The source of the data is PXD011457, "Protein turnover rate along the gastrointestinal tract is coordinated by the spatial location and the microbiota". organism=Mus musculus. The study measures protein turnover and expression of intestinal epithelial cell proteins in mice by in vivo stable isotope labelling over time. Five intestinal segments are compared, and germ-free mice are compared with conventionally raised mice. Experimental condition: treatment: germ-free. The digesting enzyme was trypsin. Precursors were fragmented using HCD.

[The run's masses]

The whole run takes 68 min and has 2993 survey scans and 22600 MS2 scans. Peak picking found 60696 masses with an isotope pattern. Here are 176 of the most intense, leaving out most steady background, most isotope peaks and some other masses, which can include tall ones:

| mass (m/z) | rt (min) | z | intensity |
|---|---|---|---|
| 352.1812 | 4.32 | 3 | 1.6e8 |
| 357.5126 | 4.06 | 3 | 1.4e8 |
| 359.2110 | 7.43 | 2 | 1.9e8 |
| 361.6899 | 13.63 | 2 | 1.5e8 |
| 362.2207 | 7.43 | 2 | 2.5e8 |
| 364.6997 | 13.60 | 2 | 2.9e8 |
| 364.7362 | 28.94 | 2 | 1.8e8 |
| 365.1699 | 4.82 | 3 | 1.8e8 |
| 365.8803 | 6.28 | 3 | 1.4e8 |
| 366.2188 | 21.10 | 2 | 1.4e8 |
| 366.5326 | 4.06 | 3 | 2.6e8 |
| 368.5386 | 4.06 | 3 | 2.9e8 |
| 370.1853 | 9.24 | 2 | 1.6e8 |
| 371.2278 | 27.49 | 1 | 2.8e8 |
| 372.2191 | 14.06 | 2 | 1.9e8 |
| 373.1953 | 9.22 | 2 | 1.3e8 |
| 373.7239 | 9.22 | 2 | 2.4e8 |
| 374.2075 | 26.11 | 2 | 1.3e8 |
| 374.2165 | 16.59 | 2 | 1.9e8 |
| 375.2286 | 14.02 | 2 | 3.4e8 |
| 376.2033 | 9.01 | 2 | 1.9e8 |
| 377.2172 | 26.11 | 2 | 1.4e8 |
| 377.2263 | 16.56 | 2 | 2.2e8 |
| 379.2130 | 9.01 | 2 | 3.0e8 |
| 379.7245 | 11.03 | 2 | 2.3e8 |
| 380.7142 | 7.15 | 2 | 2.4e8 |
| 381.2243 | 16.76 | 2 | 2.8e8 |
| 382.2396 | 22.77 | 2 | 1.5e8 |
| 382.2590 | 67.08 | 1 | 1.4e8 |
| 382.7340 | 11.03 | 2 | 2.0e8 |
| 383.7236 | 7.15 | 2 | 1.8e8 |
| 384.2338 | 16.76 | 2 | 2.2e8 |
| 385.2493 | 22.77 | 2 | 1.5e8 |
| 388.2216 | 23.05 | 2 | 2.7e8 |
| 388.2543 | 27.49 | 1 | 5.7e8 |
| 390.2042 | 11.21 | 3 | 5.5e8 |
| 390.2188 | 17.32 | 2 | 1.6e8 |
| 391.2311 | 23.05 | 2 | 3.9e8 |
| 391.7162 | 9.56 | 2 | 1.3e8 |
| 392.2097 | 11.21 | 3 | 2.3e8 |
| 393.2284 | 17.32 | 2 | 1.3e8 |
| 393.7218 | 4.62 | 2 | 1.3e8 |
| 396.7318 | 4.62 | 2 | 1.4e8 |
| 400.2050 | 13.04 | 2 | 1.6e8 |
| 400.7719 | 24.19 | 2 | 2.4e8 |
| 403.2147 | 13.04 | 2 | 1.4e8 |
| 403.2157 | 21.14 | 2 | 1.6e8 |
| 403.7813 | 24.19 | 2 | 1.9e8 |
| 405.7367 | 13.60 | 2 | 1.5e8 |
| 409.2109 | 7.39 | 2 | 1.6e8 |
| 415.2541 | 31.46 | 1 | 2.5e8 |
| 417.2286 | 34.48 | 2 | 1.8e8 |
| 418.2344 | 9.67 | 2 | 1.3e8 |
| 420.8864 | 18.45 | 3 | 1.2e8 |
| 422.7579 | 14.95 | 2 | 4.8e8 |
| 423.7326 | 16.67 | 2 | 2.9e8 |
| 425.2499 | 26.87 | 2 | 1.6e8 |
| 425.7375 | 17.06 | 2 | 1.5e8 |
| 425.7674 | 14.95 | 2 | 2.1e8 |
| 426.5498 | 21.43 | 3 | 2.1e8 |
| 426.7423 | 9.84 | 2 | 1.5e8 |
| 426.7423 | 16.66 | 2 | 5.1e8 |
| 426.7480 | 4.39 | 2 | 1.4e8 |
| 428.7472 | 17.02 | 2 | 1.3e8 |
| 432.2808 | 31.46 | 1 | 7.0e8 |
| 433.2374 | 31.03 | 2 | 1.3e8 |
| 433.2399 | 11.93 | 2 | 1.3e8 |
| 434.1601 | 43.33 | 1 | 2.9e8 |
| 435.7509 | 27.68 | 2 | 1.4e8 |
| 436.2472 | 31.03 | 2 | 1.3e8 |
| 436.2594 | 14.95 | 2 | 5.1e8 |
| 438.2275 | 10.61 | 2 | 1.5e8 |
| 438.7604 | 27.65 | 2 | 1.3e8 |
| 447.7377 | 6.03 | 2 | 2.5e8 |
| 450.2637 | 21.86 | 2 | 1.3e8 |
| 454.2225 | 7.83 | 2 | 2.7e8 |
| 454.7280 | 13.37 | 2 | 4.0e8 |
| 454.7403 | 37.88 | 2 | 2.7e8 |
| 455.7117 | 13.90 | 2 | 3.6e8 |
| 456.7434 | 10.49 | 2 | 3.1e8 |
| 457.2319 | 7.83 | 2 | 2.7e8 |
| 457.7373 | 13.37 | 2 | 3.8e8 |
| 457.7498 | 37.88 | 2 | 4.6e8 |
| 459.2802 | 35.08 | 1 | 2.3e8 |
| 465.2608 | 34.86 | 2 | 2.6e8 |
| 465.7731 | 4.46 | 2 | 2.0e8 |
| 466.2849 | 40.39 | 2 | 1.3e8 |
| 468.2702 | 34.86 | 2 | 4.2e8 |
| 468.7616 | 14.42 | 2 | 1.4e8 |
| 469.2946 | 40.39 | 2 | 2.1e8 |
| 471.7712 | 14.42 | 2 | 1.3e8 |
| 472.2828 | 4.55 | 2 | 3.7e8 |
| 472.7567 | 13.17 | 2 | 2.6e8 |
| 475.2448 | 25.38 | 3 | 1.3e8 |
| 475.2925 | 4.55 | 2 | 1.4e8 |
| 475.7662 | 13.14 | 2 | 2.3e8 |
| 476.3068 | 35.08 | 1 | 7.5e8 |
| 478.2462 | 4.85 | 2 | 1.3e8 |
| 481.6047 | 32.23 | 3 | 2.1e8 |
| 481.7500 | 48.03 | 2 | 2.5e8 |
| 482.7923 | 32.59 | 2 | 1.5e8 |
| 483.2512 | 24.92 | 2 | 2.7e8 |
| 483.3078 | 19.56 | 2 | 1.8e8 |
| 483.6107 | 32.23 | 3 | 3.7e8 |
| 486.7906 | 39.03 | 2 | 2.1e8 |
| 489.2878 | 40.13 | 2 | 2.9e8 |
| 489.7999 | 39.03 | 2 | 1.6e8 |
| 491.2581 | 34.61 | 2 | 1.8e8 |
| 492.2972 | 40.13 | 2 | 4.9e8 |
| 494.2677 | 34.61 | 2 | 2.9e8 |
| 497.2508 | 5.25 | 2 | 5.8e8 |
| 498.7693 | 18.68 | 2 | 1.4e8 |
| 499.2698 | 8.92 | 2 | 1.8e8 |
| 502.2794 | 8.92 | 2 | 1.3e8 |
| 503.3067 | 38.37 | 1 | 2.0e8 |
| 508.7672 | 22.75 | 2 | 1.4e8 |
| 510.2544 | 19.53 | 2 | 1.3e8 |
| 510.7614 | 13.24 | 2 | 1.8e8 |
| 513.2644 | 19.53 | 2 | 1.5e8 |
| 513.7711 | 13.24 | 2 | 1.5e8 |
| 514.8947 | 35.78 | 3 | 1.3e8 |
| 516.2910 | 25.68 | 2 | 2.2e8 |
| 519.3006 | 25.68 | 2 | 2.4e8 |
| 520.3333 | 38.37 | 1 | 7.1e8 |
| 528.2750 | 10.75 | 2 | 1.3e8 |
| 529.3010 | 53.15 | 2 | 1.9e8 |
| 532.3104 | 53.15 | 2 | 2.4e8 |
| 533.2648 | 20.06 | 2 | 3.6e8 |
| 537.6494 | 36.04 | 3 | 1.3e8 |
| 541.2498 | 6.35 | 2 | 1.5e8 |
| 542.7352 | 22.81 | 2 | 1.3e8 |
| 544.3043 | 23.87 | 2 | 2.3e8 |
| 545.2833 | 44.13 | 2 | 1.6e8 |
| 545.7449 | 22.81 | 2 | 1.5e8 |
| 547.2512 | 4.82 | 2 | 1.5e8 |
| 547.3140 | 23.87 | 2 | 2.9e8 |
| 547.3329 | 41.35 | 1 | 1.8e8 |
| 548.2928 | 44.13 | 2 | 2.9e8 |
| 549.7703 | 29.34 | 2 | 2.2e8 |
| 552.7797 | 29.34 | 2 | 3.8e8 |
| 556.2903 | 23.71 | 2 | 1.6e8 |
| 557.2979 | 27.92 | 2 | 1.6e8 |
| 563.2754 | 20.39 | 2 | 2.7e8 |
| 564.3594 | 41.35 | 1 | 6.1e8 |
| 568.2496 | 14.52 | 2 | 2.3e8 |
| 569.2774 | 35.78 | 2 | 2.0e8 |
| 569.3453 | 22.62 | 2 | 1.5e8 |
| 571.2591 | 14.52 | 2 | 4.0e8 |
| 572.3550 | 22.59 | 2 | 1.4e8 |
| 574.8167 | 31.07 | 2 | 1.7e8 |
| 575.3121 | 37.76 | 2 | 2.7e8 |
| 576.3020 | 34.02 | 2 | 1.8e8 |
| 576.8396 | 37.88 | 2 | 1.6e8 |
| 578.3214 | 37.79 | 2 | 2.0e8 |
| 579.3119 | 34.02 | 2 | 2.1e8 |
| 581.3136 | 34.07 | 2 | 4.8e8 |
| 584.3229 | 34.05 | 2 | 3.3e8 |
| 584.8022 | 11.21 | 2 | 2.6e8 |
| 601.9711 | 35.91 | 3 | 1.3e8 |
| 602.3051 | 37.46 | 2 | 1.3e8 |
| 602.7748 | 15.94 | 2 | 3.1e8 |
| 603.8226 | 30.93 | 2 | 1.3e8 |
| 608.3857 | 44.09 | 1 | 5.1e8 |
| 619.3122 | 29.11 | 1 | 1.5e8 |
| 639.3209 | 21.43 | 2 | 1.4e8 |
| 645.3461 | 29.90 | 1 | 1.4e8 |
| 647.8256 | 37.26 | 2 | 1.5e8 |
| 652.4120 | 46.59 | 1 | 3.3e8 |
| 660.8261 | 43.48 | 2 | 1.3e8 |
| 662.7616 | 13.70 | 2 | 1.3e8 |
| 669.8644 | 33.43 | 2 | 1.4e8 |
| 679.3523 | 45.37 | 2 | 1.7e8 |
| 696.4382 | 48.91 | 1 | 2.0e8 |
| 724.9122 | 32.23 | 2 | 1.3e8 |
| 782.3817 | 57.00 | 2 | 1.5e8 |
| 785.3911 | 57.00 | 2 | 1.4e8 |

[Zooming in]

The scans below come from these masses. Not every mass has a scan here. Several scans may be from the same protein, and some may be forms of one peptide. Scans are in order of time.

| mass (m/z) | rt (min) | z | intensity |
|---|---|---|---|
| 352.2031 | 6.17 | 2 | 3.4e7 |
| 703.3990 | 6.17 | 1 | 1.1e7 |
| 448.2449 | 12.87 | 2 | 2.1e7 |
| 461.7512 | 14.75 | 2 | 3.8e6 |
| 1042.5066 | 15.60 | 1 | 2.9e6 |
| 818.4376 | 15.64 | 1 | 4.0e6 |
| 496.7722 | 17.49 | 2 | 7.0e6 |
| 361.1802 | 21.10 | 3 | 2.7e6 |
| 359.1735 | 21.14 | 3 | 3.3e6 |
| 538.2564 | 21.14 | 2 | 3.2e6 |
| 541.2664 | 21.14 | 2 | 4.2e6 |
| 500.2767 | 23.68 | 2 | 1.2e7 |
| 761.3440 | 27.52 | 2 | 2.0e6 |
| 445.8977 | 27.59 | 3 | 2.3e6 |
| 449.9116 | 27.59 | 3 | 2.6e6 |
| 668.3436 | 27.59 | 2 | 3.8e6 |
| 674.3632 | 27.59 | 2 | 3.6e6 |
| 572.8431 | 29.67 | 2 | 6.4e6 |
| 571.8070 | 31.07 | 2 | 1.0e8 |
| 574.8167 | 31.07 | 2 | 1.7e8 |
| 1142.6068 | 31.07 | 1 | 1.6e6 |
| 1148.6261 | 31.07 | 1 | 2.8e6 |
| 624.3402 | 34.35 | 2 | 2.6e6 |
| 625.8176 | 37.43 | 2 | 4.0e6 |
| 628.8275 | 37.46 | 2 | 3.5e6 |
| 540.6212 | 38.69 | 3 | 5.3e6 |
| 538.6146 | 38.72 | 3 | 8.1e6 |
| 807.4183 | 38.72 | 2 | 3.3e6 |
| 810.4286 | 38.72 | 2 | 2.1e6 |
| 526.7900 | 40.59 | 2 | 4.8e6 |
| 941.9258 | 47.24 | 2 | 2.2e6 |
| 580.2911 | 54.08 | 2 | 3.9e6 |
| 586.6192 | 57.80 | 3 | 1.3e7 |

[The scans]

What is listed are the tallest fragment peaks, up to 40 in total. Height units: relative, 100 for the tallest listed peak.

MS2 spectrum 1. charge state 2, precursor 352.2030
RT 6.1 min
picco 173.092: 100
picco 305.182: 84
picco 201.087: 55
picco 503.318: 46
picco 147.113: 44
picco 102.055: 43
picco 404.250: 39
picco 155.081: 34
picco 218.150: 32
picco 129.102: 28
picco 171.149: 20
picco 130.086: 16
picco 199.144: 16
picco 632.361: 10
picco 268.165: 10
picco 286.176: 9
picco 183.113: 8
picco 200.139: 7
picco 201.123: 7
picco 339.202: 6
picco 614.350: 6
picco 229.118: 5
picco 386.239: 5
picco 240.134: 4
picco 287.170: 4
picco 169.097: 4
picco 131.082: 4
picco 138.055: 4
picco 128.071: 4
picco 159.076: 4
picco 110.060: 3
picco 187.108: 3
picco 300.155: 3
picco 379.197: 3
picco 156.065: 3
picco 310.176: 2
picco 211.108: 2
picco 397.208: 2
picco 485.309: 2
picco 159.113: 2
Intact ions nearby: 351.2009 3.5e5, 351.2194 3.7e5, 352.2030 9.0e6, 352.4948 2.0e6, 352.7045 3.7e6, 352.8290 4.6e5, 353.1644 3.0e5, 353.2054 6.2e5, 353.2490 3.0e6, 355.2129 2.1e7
Proposed sequence: AEVVSAK - 99%
Fragment annotation: imm E 102.055, y1-18 129.102, y1-17 130.086, SA-28 internal 131.082, y1 147.113, SA internal 159.076, VS-28 internal 159.113, VS-18 internal 169.097, VV-28 internal 171.149, a2 173.092, VS internal 187.108, VV internal 199.144, y2-18 200.139, b2 201.087, y2-17 201.123, EV-18 internal 211.108, y2 218.150, EV internal 229.118, VVS-18 internal 268.165, VVS internal 286.176, y3-18 287.170, b3 300.155, y3 305.182, y4-18 386.239, y4 404.250, y5-18 485.309, y5 503.318, y6-18 614.350, y6 632.361

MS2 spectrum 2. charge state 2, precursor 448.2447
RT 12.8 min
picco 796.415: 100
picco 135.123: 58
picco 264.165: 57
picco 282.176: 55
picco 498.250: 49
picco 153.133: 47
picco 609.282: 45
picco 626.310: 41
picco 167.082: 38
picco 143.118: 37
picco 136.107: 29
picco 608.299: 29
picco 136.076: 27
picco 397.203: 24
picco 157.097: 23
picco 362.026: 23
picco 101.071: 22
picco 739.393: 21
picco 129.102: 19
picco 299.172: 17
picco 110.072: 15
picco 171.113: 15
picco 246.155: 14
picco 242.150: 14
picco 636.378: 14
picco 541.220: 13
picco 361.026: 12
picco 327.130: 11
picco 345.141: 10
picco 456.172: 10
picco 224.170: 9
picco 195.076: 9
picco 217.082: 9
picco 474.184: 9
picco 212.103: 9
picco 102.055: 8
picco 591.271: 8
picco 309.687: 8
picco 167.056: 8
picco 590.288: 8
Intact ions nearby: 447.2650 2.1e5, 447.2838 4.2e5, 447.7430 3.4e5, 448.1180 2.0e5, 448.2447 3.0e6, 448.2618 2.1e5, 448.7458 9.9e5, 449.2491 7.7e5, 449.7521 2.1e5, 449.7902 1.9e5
Proposed sequence: VGIQTDEK(+6.02) - 99%
Fragment annotation: imm Q 101.071, imm E 102.055, a2 129.102, y1-18 135.123, y1-17 136.107, GI-28 internal 143.118, y1 153.133, b2 157.097, GI internal 171.113, TD internal 217.082, IQ internal 242.150, y2-18 264.165, y2 282.176, GIQ internal 299.172, QTD-18 internal 327.130, QTD internal 345.141, y3 397.203, QTDE internal 474.184, y4 498.250, y5-18 608.299, y5-17 609.282, y5 626.310, y6 739.393, y7 796.415

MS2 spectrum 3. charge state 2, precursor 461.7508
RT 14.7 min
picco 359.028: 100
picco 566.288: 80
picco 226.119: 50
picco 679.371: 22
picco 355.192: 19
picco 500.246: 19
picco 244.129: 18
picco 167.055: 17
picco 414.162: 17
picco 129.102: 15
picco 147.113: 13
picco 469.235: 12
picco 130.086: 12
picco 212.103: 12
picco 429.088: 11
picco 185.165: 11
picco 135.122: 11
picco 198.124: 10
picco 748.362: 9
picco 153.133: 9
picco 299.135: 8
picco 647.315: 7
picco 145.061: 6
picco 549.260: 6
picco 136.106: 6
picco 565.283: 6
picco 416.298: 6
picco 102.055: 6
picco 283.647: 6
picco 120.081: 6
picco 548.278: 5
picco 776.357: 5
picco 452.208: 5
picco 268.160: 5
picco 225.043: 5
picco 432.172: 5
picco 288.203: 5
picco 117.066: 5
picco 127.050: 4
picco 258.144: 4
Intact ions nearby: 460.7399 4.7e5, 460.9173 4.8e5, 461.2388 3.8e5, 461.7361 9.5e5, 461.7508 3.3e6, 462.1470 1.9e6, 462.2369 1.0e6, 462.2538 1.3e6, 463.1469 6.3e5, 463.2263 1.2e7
Proposed sequence: GSVLPNSDK(+6.02) - 99%
Fragment annotation: a2 117.066, b2-18 127.050, y1-18 135.122, y1-17 136.106, b2 145.061, y1 153.133, PN internal 212.103, b3-18 226.119, b3 244.129, y2 268.160, y5^2+ 283.647, PNS internal 299.135, y3 355.192, PNSD internal 414.162, y4-17 452.208, y4 469.235, y5-18 548.278, y5-17 549.260, y5 566.288, y6 679.371

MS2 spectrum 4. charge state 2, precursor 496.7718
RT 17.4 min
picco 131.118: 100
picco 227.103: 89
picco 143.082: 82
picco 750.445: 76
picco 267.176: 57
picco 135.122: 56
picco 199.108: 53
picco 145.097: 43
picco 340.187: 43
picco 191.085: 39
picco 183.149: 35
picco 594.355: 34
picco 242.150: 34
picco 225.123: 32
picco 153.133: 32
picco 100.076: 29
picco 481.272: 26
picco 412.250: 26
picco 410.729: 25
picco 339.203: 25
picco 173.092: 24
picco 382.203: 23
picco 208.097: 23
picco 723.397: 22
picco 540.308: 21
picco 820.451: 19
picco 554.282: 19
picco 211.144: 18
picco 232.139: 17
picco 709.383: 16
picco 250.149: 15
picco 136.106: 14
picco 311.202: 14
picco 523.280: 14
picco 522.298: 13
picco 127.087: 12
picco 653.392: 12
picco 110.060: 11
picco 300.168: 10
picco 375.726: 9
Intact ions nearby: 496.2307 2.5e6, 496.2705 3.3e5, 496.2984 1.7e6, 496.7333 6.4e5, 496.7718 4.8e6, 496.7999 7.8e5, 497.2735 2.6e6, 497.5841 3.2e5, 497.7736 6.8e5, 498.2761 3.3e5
Proposed sequence: ATPEIVDNK(+6.02) - 99%
Fragment annotation: y1-18 135.122, y1-17 136.106, a2 145.097, y1 153.133, b2 173.092, a3 242.150, y2-17 250.149, y2 267.176, PEI internal 340.187, y3 382.203, y7^2+ 410.729, y4 481.272, PEIVD internal 554.282, y5 594.355, y6 723.397, y7 820.451

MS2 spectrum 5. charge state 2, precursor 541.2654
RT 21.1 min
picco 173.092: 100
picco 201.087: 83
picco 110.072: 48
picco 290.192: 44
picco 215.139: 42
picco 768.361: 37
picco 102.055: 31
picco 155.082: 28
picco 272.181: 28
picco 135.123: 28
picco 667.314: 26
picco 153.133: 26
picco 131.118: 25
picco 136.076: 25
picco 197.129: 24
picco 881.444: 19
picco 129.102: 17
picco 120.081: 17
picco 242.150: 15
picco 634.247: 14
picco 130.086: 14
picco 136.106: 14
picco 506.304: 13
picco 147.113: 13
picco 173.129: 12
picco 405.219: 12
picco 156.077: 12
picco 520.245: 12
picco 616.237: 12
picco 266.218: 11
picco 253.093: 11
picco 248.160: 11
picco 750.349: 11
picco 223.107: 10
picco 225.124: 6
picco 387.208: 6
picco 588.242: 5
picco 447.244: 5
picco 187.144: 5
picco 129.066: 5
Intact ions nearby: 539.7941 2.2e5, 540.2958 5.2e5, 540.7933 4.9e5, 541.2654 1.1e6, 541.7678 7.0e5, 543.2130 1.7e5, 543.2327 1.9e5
Proposed sequence: AEITFDDHK(+6.02) - 99%
Fragment annotation: imm E 102.055, imm H 110.072, imm F 120.081, y1-18 135.123, y1-17 136.106, y1 153.133, a2 173.092, IT-28 internal 187.144, IT-18 internal 197.129, b2 201.087, IT internal 215.139, DH internal 253.093, y2-18 272.181, y2 290.192, y3-18 387.208, y3 405.219, y4 520.245, y5 667.314, y6-18 750.349, y6 768.361, y7 881.444

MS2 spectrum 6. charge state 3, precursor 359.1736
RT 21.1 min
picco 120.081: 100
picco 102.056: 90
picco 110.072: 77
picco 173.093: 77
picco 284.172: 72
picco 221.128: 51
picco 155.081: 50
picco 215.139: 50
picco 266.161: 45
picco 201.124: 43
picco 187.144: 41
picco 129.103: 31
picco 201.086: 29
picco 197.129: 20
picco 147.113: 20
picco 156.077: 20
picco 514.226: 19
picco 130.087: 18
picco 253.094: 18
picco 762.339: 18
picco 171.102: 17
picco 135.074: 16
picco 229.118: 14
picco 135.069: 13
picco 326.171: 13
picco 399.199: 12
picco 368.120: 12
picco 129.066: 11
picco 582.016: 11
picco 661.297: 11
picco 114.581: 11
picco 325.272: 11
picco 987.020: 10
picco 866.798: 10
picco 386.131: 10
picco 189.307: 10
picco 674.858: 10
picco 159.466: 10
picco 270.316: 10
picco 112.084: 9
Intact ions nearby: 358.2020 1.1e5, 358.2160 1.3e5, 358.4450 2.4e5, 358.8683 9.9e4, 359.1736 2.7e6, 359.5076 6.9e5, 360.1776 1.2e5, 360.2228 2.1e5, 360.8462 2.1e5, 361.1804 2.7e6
Compared with scan 5, the neutral mass is about 6.02 Da lighter. The peaks in common include that scan's b2. Moved by the same mass: that scan's y1 to 147.113, y2 to 284.172, y3 to 399.199, y4 to 514.226, y5 to 661.297.
Proposed sequence: AEITFDDHK - 99%
Fragment annotation: imm E 102.056, imm H 110.072, imm F 120.081, y1-18 129.103, y1-17 130.087, y1 147.113, a2 173.093, IT-28 internal 187.144, IT-18 internal 197.129, b2 201.086, IT internal 215.139, DH internal 253.094, y2-18 266.161, y2 284.172, DDH internal 368.120, y3 399.199, y4 514.226, y5 661.297, y6 762.339

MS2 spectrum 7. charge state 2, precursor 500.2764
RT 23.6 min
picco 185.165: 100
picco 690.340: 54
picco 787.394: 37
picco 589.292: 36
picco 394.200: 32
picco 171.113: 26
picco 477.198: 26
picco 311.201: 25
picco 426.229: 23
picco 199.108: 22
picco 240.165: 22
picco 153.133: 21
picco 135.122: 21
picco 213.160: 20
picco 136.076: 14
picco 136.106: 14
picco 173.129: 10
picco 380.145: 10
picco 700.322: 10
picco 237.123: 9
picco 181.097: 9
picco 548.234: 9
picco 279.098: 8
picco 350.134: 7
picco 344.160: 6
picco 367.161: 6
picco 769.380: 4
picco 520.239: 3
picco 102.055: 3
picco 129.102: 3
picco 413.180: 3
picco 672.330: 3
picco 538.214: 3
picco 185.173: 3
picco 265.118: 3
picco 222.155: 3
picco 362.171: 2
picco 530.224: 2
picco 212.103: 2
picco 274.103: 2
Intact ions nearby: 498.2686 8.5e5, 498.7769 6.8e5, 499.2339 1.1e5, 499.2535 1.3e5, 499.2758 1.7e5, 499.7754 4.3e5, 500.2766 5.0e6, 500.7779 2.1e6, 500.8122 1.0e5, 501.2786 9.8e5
Proposed sequence: VLPTYDASK(+6.02) - 99%
Fragment annotation: y1-18 135.122, imm Y 136.076, y1-17 136.106, y1 153.133, PT-28 internal 171.113, PT-18 internal 181.097, a2 185.165, PT internal 199.108, b2 213.160, y2-18 222.155, TY-28 internal 237.123, y2 240.165, TY internal 265.118, DAS internal 274.103, YD internal 279.098, y3 311.201, PTY-18 internal 344.160, YDA internal 350.134, PTY internal 362.171, TYD internal 380.145, y7^2+ 394.200, y4 426.229, PTYD internal 477.198, PTYDA internal 548.234, y5 589.292, y6-18 672.330, y6 690.340, y7-18 769.380, y7 787.394

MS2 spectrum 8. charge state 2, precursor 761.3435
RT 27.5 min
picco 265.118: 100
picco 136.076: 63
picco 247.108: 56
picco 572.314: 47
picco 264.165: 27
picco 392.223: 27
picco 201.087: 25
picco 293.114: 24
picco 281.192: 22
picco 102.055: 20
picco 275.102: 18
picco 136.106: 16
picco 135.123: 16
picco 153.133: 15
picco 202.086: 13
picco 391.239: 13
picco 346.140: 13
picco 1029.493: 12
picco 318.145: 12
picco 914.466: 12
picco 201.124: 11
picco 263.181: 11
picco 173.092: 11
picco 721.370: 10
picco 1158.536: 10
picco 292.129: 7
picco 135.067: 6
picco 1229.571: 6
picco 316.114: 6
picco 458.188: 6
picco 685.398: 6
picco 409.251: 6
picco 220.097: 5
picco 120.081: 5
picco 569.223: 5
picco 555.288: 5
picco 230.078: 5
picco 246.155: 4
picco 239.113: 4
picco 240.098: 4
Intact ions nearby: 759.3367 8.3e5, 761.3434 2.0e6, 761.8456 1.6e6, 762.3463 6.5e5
Proposed sequence: EYAEDDNIYQQK(+6.02) - 99%
Fragment annotation: a1 102.055, y1-18 135.123, imm Y 136.076, y1-17 136.106, y1 153.133, AE-28 internal 173.092, AE internal 201.087, DN internal 230.078, y2-18 263.181, y2-17 264.165, a2 265.118, b2-18 275.102, y2 281.192, YQ internal 292.129, b2 293.114, AED internal 316.114, b3-18 346.140, y3-18 391.239, y3-17 392.223, y3 409.251, DDNI internal 458.188, y4-17 555.288, y4 572.314, y5 685.398, y7 914.466, y8 1029.493, y9 1158.536, y10 1229.571

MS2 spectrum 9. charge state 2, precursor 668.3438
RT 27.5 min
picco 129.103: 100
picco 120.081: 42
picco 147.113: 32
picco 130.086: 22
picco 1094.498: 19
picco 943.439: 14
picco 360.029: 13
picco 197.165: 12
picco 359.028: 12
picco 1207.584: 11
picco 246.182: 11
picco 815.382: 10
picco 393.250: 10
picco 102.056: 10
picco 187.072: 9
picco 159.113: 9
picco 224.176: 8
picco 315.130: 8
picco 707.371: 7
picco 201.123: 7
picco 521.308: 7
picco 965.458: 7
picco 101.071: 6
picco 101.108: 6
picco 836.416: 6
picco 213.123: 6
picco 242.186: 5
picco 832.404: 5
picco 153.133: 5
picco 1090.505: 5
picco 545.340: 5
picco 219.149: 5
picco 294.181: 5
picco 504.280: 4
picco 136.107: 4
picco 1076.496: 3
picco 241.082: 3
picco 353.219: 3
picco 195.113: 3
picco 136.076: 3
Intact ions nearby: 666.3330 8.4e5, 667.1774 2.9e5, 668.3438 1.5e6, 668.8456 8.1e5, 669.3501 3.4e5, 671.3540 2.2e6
Proposed sequence: KLEEEGEQFVK - 99%
Fragment annotation: imm Q 101.071, a1 101.108, imm E 102.056, imm F 120.081, y1-18 129.103, y1-17 130.086, y1 147.113, EG internal 187.072, b2-18 224.176, b2 242.186, y2 246.182, GEQ internal 315.130, b3-18 353.219, y3 393.250, y4-17 504.280, y4 521.308, y6 707.371, b7 815.382, y7 836.416, b8 943.439, y8 965.458, y9-18 1076.496, b9 1090.505, y9 1094.498, y10 1207.584

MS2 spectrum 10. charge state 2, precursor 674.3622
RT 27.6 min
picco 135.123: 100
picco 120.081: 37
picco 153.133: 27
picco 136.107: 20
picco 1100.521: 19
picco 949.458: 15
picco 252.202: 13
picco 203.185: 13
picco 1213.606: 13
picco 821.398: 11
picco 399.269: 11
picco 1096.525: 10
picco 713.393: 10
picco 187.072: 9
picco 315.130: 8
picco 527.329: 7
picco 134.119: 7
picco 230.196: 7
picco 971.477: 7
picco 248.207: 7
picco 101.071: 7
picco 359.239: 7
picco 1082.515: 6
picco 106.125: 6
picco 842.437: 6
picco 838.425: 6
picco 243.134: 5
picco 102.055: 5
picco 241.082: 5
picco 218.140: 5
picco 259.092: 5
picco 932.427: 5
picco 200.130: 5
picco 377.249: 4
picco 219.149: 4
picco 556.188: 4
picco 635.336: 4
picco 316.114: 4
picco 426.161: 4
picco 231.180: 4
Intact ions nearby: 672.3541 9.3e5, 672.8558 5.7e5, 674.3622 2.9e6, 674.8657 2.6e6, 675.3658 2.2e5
Proposed sequence: K(+6.02)LEEEGEQFVK(+6.02) - 99%
Fragment annotation: imm Q 101.071, imm E 102.055, imm F 120.081, y1-18 135.123, y1-17 136.107, y1 153.133, EG internal 187.072, b2-18 230.196, b2-17 231.180, EE-18 internal 241.082, LE internal 243.134, b2 248.207, y2 252.202, EE internal 259.092, GEQ internal 315.130, EEG internal 316.114, b3-18 359.239, b3 377.249, y3 399.269, y4 527.329, b5 635.336, y6 713.393, b7 821.398, y7 842.437, b8-17 932.427, b8 949.458, y8 971.477, y9-18 1082.515, b9 1096.525, y9 1100.521, y10 1213.606

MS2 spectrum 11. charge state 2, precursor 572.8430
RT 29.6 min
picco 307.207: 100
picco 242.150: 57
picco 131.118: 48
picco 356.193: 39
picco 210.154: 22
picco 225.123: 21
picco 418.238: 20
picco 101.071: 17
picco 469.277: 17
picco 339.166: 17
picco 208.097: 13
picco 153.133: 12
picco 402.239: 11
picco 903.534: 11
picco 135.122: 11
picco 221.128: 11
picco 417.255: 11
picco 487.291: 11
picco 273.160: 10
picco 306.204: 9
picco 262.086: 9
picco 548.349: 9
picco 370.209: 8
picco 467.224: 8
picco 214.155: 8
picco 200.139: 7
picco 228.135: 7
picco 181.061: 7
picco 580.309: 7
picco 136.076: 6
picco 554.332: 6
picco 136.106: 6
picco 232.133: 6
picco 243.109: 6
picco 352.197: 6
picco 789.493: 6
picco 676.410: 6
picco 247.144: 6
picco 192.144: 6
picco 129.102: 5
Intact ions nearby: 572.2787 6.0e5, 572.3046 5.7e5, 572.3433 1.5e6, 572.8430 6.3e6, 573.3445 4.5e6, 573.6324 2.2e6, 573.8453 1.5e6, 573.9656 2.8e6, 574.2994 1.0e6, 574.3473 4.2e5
Proposed sequence: LQNLQLQPGK(+6.02) - 99%
Fragment annotation: imm Q 101.071, y1-18 135.122, y1-17 136.106, y1 153.133, y2-18 192.144, NL-28 internal 200.139, y2 210.154, a2 214.155, b2-17 225.123, NL internal 228.135, b2 242.150, QN internal 243.109, y3 307.207, b3-17 339.166, b3 356.193, QLQ internal 370.209, y4-18 417.255, y4-17 418.238, b4 469.277, y5 548.349, b5-17 580.309, y6 676.410, y7 789.493, y8 903.534

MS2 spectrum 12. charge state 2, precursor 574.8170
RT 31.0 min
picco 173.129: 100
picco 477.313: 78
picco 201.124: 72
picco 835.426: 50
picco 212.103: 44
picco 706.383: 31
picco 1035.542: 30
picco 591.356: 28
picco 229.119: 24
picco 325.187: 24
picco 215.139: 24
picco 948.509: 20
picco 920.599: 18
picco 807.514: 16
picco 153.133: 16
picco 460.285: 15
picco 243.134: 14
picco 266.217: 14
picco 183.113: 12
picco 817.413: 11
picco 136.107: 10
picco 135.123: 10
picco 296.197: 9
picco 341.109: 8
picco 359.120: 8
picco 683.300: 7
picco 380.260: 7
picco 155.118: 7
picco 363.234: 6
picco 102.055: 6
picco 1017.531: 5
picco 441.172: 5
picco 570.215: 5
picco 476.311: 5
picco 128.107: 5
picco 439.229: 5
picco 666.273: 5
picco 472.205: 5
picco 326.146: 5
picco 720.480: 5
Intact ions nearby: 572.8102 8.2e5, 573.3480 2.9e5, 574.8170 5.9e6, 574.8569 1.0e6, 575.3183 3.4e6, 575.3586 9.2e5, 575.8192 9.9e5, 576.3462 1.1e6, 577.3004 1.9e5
Proposed sequence: ISIEDNPNIK(+6.02) - 99%
Fragment annotation: imm E 102.055, y1-18 135.123, y1-17 136.107, y1 153.133, a2 173.129, b2-18 183.113, b2 201.124, NP internal 212.103, IE-28 internal 215.139, IE internal 243.134, y2 266.217, b3-18 296.197, PNI internal 325.187, NPN internal 326.146, EDN-18 internal 341.109, EDN internal 359.120, y3-17 363.234, y3 380.260, NPNI internal 439.229, DNPN internal 441.172, y4-17 460.285, IEDN internal 472.205, y4 477.313, y5 591.356, y6 706.383, y7-18 817.413, y7 835.426, y8 948.509, y9-18 1017.531, y9 1035.542

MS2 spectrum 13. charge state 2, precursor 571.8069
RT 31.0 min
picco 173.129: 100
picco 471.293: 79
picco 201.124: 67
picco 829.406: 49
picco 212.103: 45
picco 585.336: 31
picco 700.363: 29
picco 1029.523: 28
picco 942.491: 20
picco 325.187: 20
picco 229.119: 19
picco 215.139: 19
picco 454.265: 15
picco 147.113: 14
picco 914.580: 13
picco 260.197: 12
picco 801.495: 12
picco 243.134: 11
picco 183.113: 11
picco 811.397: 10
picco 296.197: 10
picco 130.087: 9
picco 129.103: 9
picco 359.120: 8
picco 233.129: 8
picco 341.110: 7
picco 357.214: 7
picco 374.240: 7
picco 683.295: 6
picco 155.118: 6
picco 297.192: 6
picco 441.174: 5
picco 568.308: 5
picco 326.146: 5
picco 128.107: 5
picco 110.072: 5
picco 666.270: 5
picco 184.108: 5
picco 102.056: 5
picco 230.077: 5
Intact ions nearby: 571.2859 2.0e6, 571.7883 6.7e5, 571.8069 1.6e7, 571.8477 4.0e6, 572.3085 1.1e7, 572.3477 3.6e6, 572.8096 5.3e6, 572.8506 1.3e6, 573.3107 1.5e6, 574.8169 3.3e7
Compared with scan 12, the neutral mass is about 6.02 Da lighter. Shared peaks include that scan's b2. Moved by the same mass: scan 12's y1 to 147.113, y2 to 260.197, y3 to 374.240, y4 to 471.293, y5 to 585.336.
Proposed sequence: ISIEDNPNIK - 99%
Fragment annotation: imm E 102.056, y1-18 129.103, y1-17 130.087, y1 147.113, a2 173.129, b2-18 183.113, NP-28 internal 184.108, b2 201.124, NP internal 212.103, IE-28 internal 215.139, DN internal 230.077, IE internal 243.134, y2 260.197, b3-18 296.197, PNI internal 325.187, NPN internal 326.146, EDN-18 internal 341.110, y3-17 357.214, EDN internal 359.120, y3 374.240, DNPN internal 441.174, y4-17 454.265, y4 471.293, y5-17 568.308, y5 585.336, y6 700.363, y7-18 811.397, y7 829.406, y8 942.491, y9 1029.523

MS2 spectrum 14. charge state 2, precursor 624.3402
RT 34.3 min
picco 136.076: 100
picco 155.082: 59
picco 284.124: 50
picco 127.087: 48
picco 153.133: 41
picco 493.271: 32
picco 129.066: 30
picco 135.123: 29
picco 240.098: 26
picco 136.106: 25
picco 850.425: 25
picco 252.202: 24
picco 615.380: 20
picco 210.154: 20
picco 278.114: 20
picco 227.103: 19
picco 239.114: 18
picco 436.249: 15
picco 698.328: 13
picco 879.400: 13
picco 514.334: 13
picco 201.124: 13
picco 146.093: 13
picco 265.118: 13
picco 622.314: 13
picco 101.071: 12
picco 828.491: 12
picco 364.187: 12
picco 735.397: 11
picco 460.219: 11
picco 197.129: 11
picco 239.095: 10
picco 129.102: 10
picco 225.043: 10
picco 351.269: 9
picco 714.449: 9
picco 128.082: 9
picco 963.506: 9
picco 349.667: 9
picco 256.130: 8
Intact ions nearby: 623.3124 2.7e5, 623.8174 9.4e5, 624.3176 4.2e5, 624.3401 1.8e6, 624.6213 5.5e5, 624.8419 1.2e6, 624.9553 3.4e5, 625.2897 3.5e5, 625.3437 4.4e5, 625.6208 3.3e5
Proposed sequence: QQYNVTYVVK(+6.02) - 99%
Fragment annotation: a1 101.071, y1-18 135.123, imm Y 136.076, y1-17 136.106, y1 153.133, b2-18 239.114, b2-17 240.098, y2 252.202, y3 351.269, VTY internal 364.187, y4 514.334, y5 615.380, y6 714.449, y7 828.491, b7-18 879.400

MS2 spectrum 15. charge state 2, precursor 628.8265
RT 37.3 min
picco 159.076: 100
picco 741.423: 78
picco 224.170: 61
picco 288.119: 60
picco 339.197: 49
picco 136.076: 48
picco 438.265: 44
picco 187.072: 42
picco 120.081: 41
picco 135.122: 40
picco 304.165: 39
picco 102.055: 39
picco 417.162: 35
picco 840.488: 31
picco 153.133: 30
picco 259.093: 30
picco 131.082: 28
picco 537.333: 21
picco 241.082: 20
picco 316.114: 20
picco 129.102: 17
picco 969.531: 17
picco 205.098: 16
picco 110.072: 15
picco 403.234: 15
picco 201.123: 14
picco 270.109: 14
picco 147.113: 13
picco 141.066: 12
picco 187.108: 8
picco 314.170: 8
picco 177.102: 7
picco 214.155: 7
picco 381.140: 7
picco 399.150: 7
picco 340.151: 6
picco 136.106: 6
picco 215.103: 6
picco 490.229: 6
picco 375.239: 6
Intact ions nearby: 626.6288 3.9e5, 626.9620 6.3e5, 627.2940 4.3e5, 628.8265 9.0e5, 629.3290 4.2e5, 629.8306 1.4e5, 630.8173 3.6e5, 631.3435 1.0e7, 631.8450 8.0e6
Proposed sequence: TGEEVGFVVDAK(+6.02) - 99%
Fragment annotation: imm E 102.055, imm F 120.081, a2 131.082, y1-18 135.122, y1-17 136.106, b2-18 141.066, y1 153.133, b2 159.076, GF-28 internal 177.102, GE internal 187.072, VD-28 internal 187.108, GF internal 205.098, VD internal 215.103, y2 224.170, EE-18 internal 241.082, EE internal 259.093, b3-18 270.109, b3 288.119, VGF internal 304.165, VVD internal 314.170, GEE internal 316.114, y3 339.197, b4-18 399.150, VGFV internal 403.234, b4 417.162, y4 438.265, y5 537.333, y7 741.423, y8 840.488, y9 969.531

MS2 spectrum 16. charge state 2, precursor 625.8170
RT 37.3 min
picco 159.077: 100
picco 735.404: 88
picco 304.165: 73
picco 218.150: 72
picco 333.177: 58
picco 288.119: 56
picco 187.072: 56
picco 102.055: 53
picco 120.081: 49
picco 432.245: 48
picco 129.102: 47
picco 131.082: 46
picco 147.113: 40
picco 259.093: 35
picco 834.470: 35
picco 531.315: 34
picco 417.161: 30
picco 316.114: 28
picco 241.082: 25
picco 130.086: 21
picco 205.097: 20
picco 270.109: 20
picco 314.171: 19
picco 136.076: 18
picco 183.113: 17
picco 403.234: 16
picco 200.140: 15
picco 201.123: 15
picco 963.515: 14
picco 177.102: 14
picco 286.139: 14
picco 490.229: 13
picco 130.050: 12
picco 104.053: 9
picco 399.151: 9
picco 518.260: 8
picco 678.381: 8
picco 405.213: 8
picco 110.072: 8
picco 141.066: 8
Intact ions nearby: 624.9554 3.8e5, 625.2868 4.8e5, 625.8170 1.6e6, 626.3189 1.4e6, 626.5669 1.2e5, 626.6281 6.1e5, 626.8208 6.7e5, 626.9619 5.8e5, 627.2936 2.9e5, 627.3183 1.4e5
Relative to scan 15, this peptide measures about 6.02 Da lighter. Recurring here: scan 15's b2, b3 and b4. Shifted by that mass: scan 15's y1 to 147.113, y2 to 218.150, y3 to 333.177, y4 to 432.245, y5 to 531.315.
Proposed sequence: TGEEVGFVVDAK - 99%
Fragment annotation: imm E 102.055, imm F 120.081, y1-18 129.102, y1-17 130.086, a2 131.082, b2-18 141.066, y1 147.113, b2 159.077, GF-28 internal 177.102, GE internal 187.072, y2-18 200.140, y2-17 201.123, GF internal 205.097, y2 218.150, EE-18 internal 241.082, EE internal 259.093, b3-18 270.109, EVG internal 286.139, b3 288.119, VGF internal 304.165, VVD internal 314.171, GEE internal 316.114, y3 333.177, b4-18 399.151, VGFV internal 403.234, b4 417.161, y4 432.245, y5 531.315, y6 678.381, y7 735.404, y8 834.470, y9 963.515

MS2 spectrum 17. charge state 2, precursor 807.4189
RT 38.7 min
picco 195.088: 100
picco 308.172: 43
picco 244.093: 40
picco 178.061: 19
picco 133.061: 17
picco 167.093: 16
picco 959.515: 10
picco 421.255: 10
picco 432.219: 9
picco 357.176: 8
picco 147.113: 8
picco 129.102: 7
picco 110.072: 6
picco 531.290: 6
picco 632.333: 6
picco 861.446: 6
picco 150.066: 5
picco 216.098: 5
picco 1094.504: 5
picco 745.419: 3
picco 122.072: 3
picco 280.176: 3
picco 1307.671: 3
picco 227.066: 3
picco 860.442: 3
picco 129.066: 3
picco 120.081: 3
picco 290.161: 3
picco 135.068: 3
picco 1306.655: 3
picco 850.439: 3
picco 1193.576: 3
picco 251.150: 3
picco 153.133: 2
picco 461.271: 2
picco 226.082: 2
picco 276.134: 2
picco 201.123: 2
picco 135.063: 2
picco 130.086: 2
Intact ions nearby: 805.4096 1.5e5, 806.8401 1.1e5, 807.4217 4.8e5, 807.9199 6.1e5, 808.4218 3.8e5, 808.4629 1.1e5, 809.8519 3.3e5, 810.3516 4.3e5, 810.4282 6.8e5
Proposed sequence: GHILVDEFQNTNVK - 99%
Fragment annotation: imm H 110.072, imm F 120.081, y1-18 129.102, y1-17 130.086, y1 147.113, a2 167.093, b2 195.088, NT internal 216.098, HI internal 251.150, FQ internal 276.134, a3 280.176, b3-18 290.161, b3 308.172, b4 421.255, y4 461.271, y7 850.439, y9 1094.504, y10 1193.576, y11 1306.655

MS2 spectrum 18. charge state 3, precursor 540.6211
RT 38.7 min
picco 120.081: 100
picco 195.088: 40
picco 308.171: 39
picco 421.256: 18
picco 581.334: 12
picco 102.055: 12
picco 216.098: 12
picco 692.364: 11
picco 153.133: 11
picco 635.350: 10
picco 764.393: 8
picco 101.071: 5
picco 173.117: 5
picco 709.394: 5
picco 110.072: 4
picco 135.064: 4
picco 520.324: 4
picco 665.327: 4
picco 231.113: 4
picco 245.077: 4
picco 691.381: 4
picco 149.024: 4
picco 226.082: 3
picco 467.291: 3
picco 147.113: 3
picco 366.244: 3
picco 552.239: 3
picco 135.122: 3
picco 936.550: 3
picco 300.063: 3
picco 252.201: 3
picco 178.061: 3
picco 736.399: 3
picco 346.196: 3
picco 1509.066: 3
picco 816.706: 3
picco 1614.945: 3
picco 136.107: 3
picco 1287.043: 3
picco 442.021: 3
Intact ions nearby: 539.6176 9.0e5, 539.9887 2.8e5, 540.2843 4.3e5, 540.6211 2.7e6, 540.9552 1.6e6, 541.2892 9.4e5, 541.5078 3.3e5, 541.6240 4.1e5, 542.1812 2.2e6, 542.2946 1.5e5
Against scan 17, the neutral mass is about 6.02 Da heavier. Recurring here: that scan's b2, b3 and b4. Shifted by that mass: scan 17's y1 to 153.133, y4 to 467.291.
Proposed sequence: GHILVDEFQNTNVK(+6.02) - 99%
Fragment annotation: imm Q 101.071, imm E 102.055, imm H 110.072, imm F 120.081, y1-18 135.122, y1-17 136.107, y1 153.133, b2 195.088, NT internal 216.098, DE internal 245.077, y2 252.201, b3 308.171, y6-18^2+ 346.196, y3 366.244, b4 421.256, y4 467.291, b5 520.324, y5 581.334, b6 635.350, y6-18 691.381, y6-17 692.364, y6 709.394, a7 736.399, b7 764.393

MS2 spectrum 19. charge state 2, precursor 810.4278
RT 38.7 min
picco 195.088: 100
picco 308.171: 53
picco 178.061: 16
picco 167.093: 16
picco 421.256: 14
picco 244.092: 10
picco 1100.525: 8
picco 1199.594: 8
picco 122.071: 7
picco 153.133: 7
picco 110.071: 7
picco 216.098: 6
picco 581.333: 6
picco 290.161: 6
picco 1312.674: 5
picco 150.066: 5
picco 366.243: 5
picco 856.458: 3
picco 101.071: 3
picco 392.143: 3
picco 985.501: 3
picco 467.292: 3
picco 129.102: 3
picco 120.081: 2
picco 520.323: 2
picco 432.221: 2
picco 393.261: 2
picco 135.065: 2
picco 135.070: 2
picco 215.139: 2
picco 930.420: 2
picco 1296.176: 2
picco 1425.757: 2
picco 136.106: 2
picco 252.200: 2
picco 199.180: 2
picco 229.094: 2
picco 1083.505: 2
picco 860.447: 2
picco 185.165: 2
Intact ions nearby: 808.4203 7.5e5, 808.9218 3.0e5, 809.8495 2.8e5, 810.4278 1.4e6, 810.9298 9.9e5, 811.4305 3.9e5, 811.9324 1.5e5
The same neutral mass as scan 18, in a different charge state and at about the same time. The peaks in common include scan 18's b3, b4, b5, y1, y2, y3, y4 and y5.
Proposed sequence: GHILVDEFQNTNVK(+6.02) - 99%
Fragment annotation: imm Q 101.071, imm H 110.071, imm F 120.081, y1-17 136.106, y1 153.133, a2 167.093, b2 195.088, NT internal 216.098, y2 252.200, b3-18 290.161, b3 308.171, y3 366.243, DEF internal 392.143, a4 393.261, b4 421.256, y4 467.292, b5 520.323, y5 581.333, y7 856.458, y8 985.501, y9-17 1083.505, y9 1100.525, y10 1199.594, y11 1312.674, y12 1425.757

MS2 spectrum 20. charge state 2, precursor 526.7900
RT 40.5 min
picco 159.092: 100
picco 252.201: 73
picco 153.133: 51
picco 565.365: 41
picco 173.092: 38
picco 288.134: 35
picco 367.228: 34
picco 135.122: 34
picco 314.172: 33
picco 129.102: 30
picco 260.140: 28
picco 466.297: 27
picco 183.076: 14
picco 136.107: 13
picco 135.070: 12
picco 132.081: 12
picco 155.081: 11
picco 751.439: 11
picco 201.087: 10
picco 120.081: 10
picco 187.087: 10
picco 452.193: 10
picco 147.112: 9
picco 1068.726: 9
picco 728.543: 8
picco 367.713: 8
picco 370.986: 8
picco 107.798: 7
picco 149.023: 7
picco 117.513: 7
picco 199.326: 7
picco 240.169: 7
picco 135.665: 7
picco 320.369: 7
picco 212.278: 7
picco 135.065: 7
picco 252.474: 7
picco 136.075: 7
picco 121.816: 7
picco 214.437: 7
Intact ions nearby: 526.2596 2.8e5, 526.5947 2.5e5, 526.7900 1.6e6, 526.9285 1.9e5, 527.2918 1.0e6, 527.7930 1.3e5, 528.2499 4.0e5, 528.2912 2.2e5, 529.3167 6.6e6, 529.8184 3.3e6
Proposed sequence: EATWVVDVK(+6.02) - 99%
Fragment annotation: y1-18 135.122, y1-17 136.107, y1 153.133, imm W 159.092, a2 173.092, b2-18 183.076, b2 201.087, y2 252.201, TW-28 internal 260.140, TW internal 288.134, VVD internal 314.172, y3 367.228, y6-17^2+ 367.713, y4 466.297, y5 565.365, y6 751.439

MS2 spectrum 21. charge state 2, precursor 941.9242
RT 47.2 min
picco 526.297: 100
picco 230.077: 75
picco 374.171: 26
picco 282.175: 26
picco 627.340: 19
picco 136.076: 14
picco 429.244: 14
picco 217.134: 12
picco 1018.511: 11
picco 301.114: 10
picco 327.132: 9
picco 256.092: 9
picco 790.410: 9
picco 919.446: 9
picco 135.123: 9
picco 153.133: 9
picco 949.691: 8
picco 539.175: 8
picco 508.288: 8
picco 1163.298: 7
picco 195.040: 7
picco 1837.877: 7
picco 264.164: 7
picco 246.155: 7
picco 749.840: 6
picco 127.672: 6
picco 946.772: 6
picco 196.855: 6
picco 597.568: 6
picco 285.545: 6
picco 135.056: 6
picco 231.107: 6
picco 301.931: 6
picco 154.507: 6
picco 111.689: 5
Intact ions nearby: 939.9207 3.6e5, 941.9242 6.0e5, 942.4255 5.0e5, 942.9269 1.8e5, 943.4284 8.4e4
Proposed sequence: DNADGTYQVEYTPFEK(+6.02) - 99%
Fragment annotation: y1-18 135.123, imm Y 136.076, y1 153.133, b2 230.077, y2-18 264.164, y2 282.175, b3 301.114, PFE internal 374.171, y3 429.244, y4-18 508.288, y4 526.297, y5 627.340, y6 790.410, y7 919.446, y8 1018.511

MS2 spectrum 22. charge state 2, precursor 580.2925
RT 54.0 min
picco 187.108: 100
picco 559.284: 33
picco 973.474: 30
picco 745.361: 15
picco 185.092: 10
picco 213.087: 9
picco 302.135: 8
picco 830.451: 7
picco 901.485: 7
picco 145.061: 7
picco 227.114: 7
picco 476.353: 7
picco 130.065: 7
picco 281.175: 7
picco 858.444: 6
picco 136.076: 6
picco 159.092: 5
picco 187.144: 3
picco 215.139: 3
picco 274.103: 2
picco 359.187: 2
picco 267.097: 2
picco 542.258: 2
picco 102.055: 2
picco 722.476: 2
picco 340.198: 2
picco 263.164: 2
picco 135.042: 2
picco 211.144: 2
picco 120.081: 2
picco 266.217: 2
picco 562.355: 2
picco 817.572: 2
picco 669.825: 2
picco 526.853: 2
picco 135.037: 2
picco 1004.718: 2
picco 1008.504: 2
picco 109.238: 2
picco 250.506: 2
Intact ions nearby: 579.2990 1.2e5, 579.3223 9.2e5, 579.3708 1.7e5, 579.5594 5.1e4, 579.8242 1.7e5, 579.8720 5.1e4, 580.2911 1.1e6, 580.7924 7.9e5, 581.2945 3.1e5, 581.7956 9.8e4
Proposed sequence: none found

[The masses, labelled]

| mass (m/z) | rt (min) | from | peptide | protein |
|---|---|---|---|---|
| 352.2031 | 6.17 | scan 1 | AEVVSAK | Sval1 |
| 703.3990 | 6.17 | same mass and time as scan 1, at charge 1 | AEVVSAK | Sval1 |
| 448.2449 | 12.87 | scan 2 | VGIQTDEK(+6.02) | Gsr |
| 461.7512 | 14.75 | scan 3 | GSVLPNSDK(+6.02) | Scp2 |
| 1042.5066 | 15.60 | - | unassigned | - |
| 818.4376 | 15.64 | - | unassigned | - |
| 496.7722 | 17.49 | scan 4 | ATPEIVDNK(+6.02) | Flnb |
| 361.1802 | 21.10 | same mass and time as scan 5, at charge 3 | AEITFDDHK(+6.02) | Flnb |
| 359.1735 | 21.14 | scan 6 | AEITFDDHK | Flnb |
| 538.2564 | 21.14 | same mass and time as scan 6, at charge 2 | AEITFDDHK | Flnb |
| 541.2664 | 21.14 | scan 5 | AEITFDDHK(+6.02) | Flnb |
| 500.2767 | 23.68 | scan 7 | VLPTYDASK(+6.02) | Flnb |
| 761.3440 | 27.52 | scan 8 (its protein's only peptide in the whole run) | EYAEDDNIYQQK(+6.02) | Otub1 (rests on one peptide) |
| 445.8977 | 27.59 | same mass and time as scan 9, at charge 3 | KLEEEGEQFVK | Scp2 |
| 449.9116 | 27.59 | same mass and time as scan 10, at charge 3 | K(+6.02)LEEEGEQFVK(+6.02) | Scp2 |
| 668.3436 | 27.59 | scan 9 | KLEEEGEQFVK | Scp2 |
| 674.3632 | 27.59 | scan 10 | K(+6.02)LEEEGEQFVK(+6.02) | Scp2 |
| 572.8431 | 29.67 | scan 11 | LQNLQLQPGK(+6.02) | Scp2 |
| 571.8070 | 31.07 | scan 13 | ISIEDNPNIK | Sval1 |
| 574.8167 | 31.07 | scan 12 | ISIEDNPNIK(+6.02) | Sval1 |
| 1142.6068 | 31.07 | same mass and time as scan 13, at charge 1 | ISIEDNPNIK | Sval1 |
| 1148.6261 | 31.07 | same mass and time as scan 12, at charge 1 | ISIEDNPNIK(+6.02) | Sval1 |
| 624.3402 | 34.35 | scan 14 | QQYNVTYVVK(+6.02) | Flnb |
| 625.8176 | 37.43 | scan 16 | TGEEVGFVVDAK | Flnb |
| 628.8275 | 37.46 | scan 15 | TGEEVGFVVDAK(+6.02) | Flnb |
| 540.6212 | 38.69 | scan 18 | GHILVDEFQNTNVK(+6.02) | Gsr |
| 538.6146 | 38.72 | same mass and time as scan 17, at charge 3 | GHILVDEFQNTNVK | Gsr |
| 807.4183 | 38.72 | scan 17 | GHILVDEFQNTNVK | Gsr |
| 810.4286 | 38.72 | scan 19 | GHILVDEFQNTNVK(+6.02) | Gsr |
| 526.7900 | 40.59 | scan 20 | EATWVVDVK(+6.02) | Scp2 |
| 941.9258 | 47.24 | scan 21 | DNADGTYQVEYTPFEK(+6.02) | Flnb |
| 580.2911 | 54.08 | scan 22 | unassigned | - |
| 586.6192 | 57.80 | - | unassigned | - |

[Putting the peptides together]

- Scans 1, 12 and 13: 2 peptides of Prolactin-induced protein (Sval1, Q9D2X6). These scans cover residues 69-78 and 112-118 of its 151 residues.
- Scans 2, 17, 18 and 19: 2 peptides of Glutathione reductase, mitochondrial (Gsr, P47791). These scans cover residues 325-346 of its 500 residues.
- Scans 3, 9, 10, 11 and 20: 4 peptides of Sterol carrier protein 2 (Scp2, P32020). These scans cover residues 443-453, 471-479, 483-491 and 535-544 of its 547 residues.
- Scans 4, 5, 6, 7, 14, 15, 16 and 21: 6 peptides of Filamin-B (Flnb, Q80X90). These scans cover residues 1284-1299, 1511-1519, 1630-1641, 1772-1780, 2236-2244 and 2567-2576 of its 2602 residues.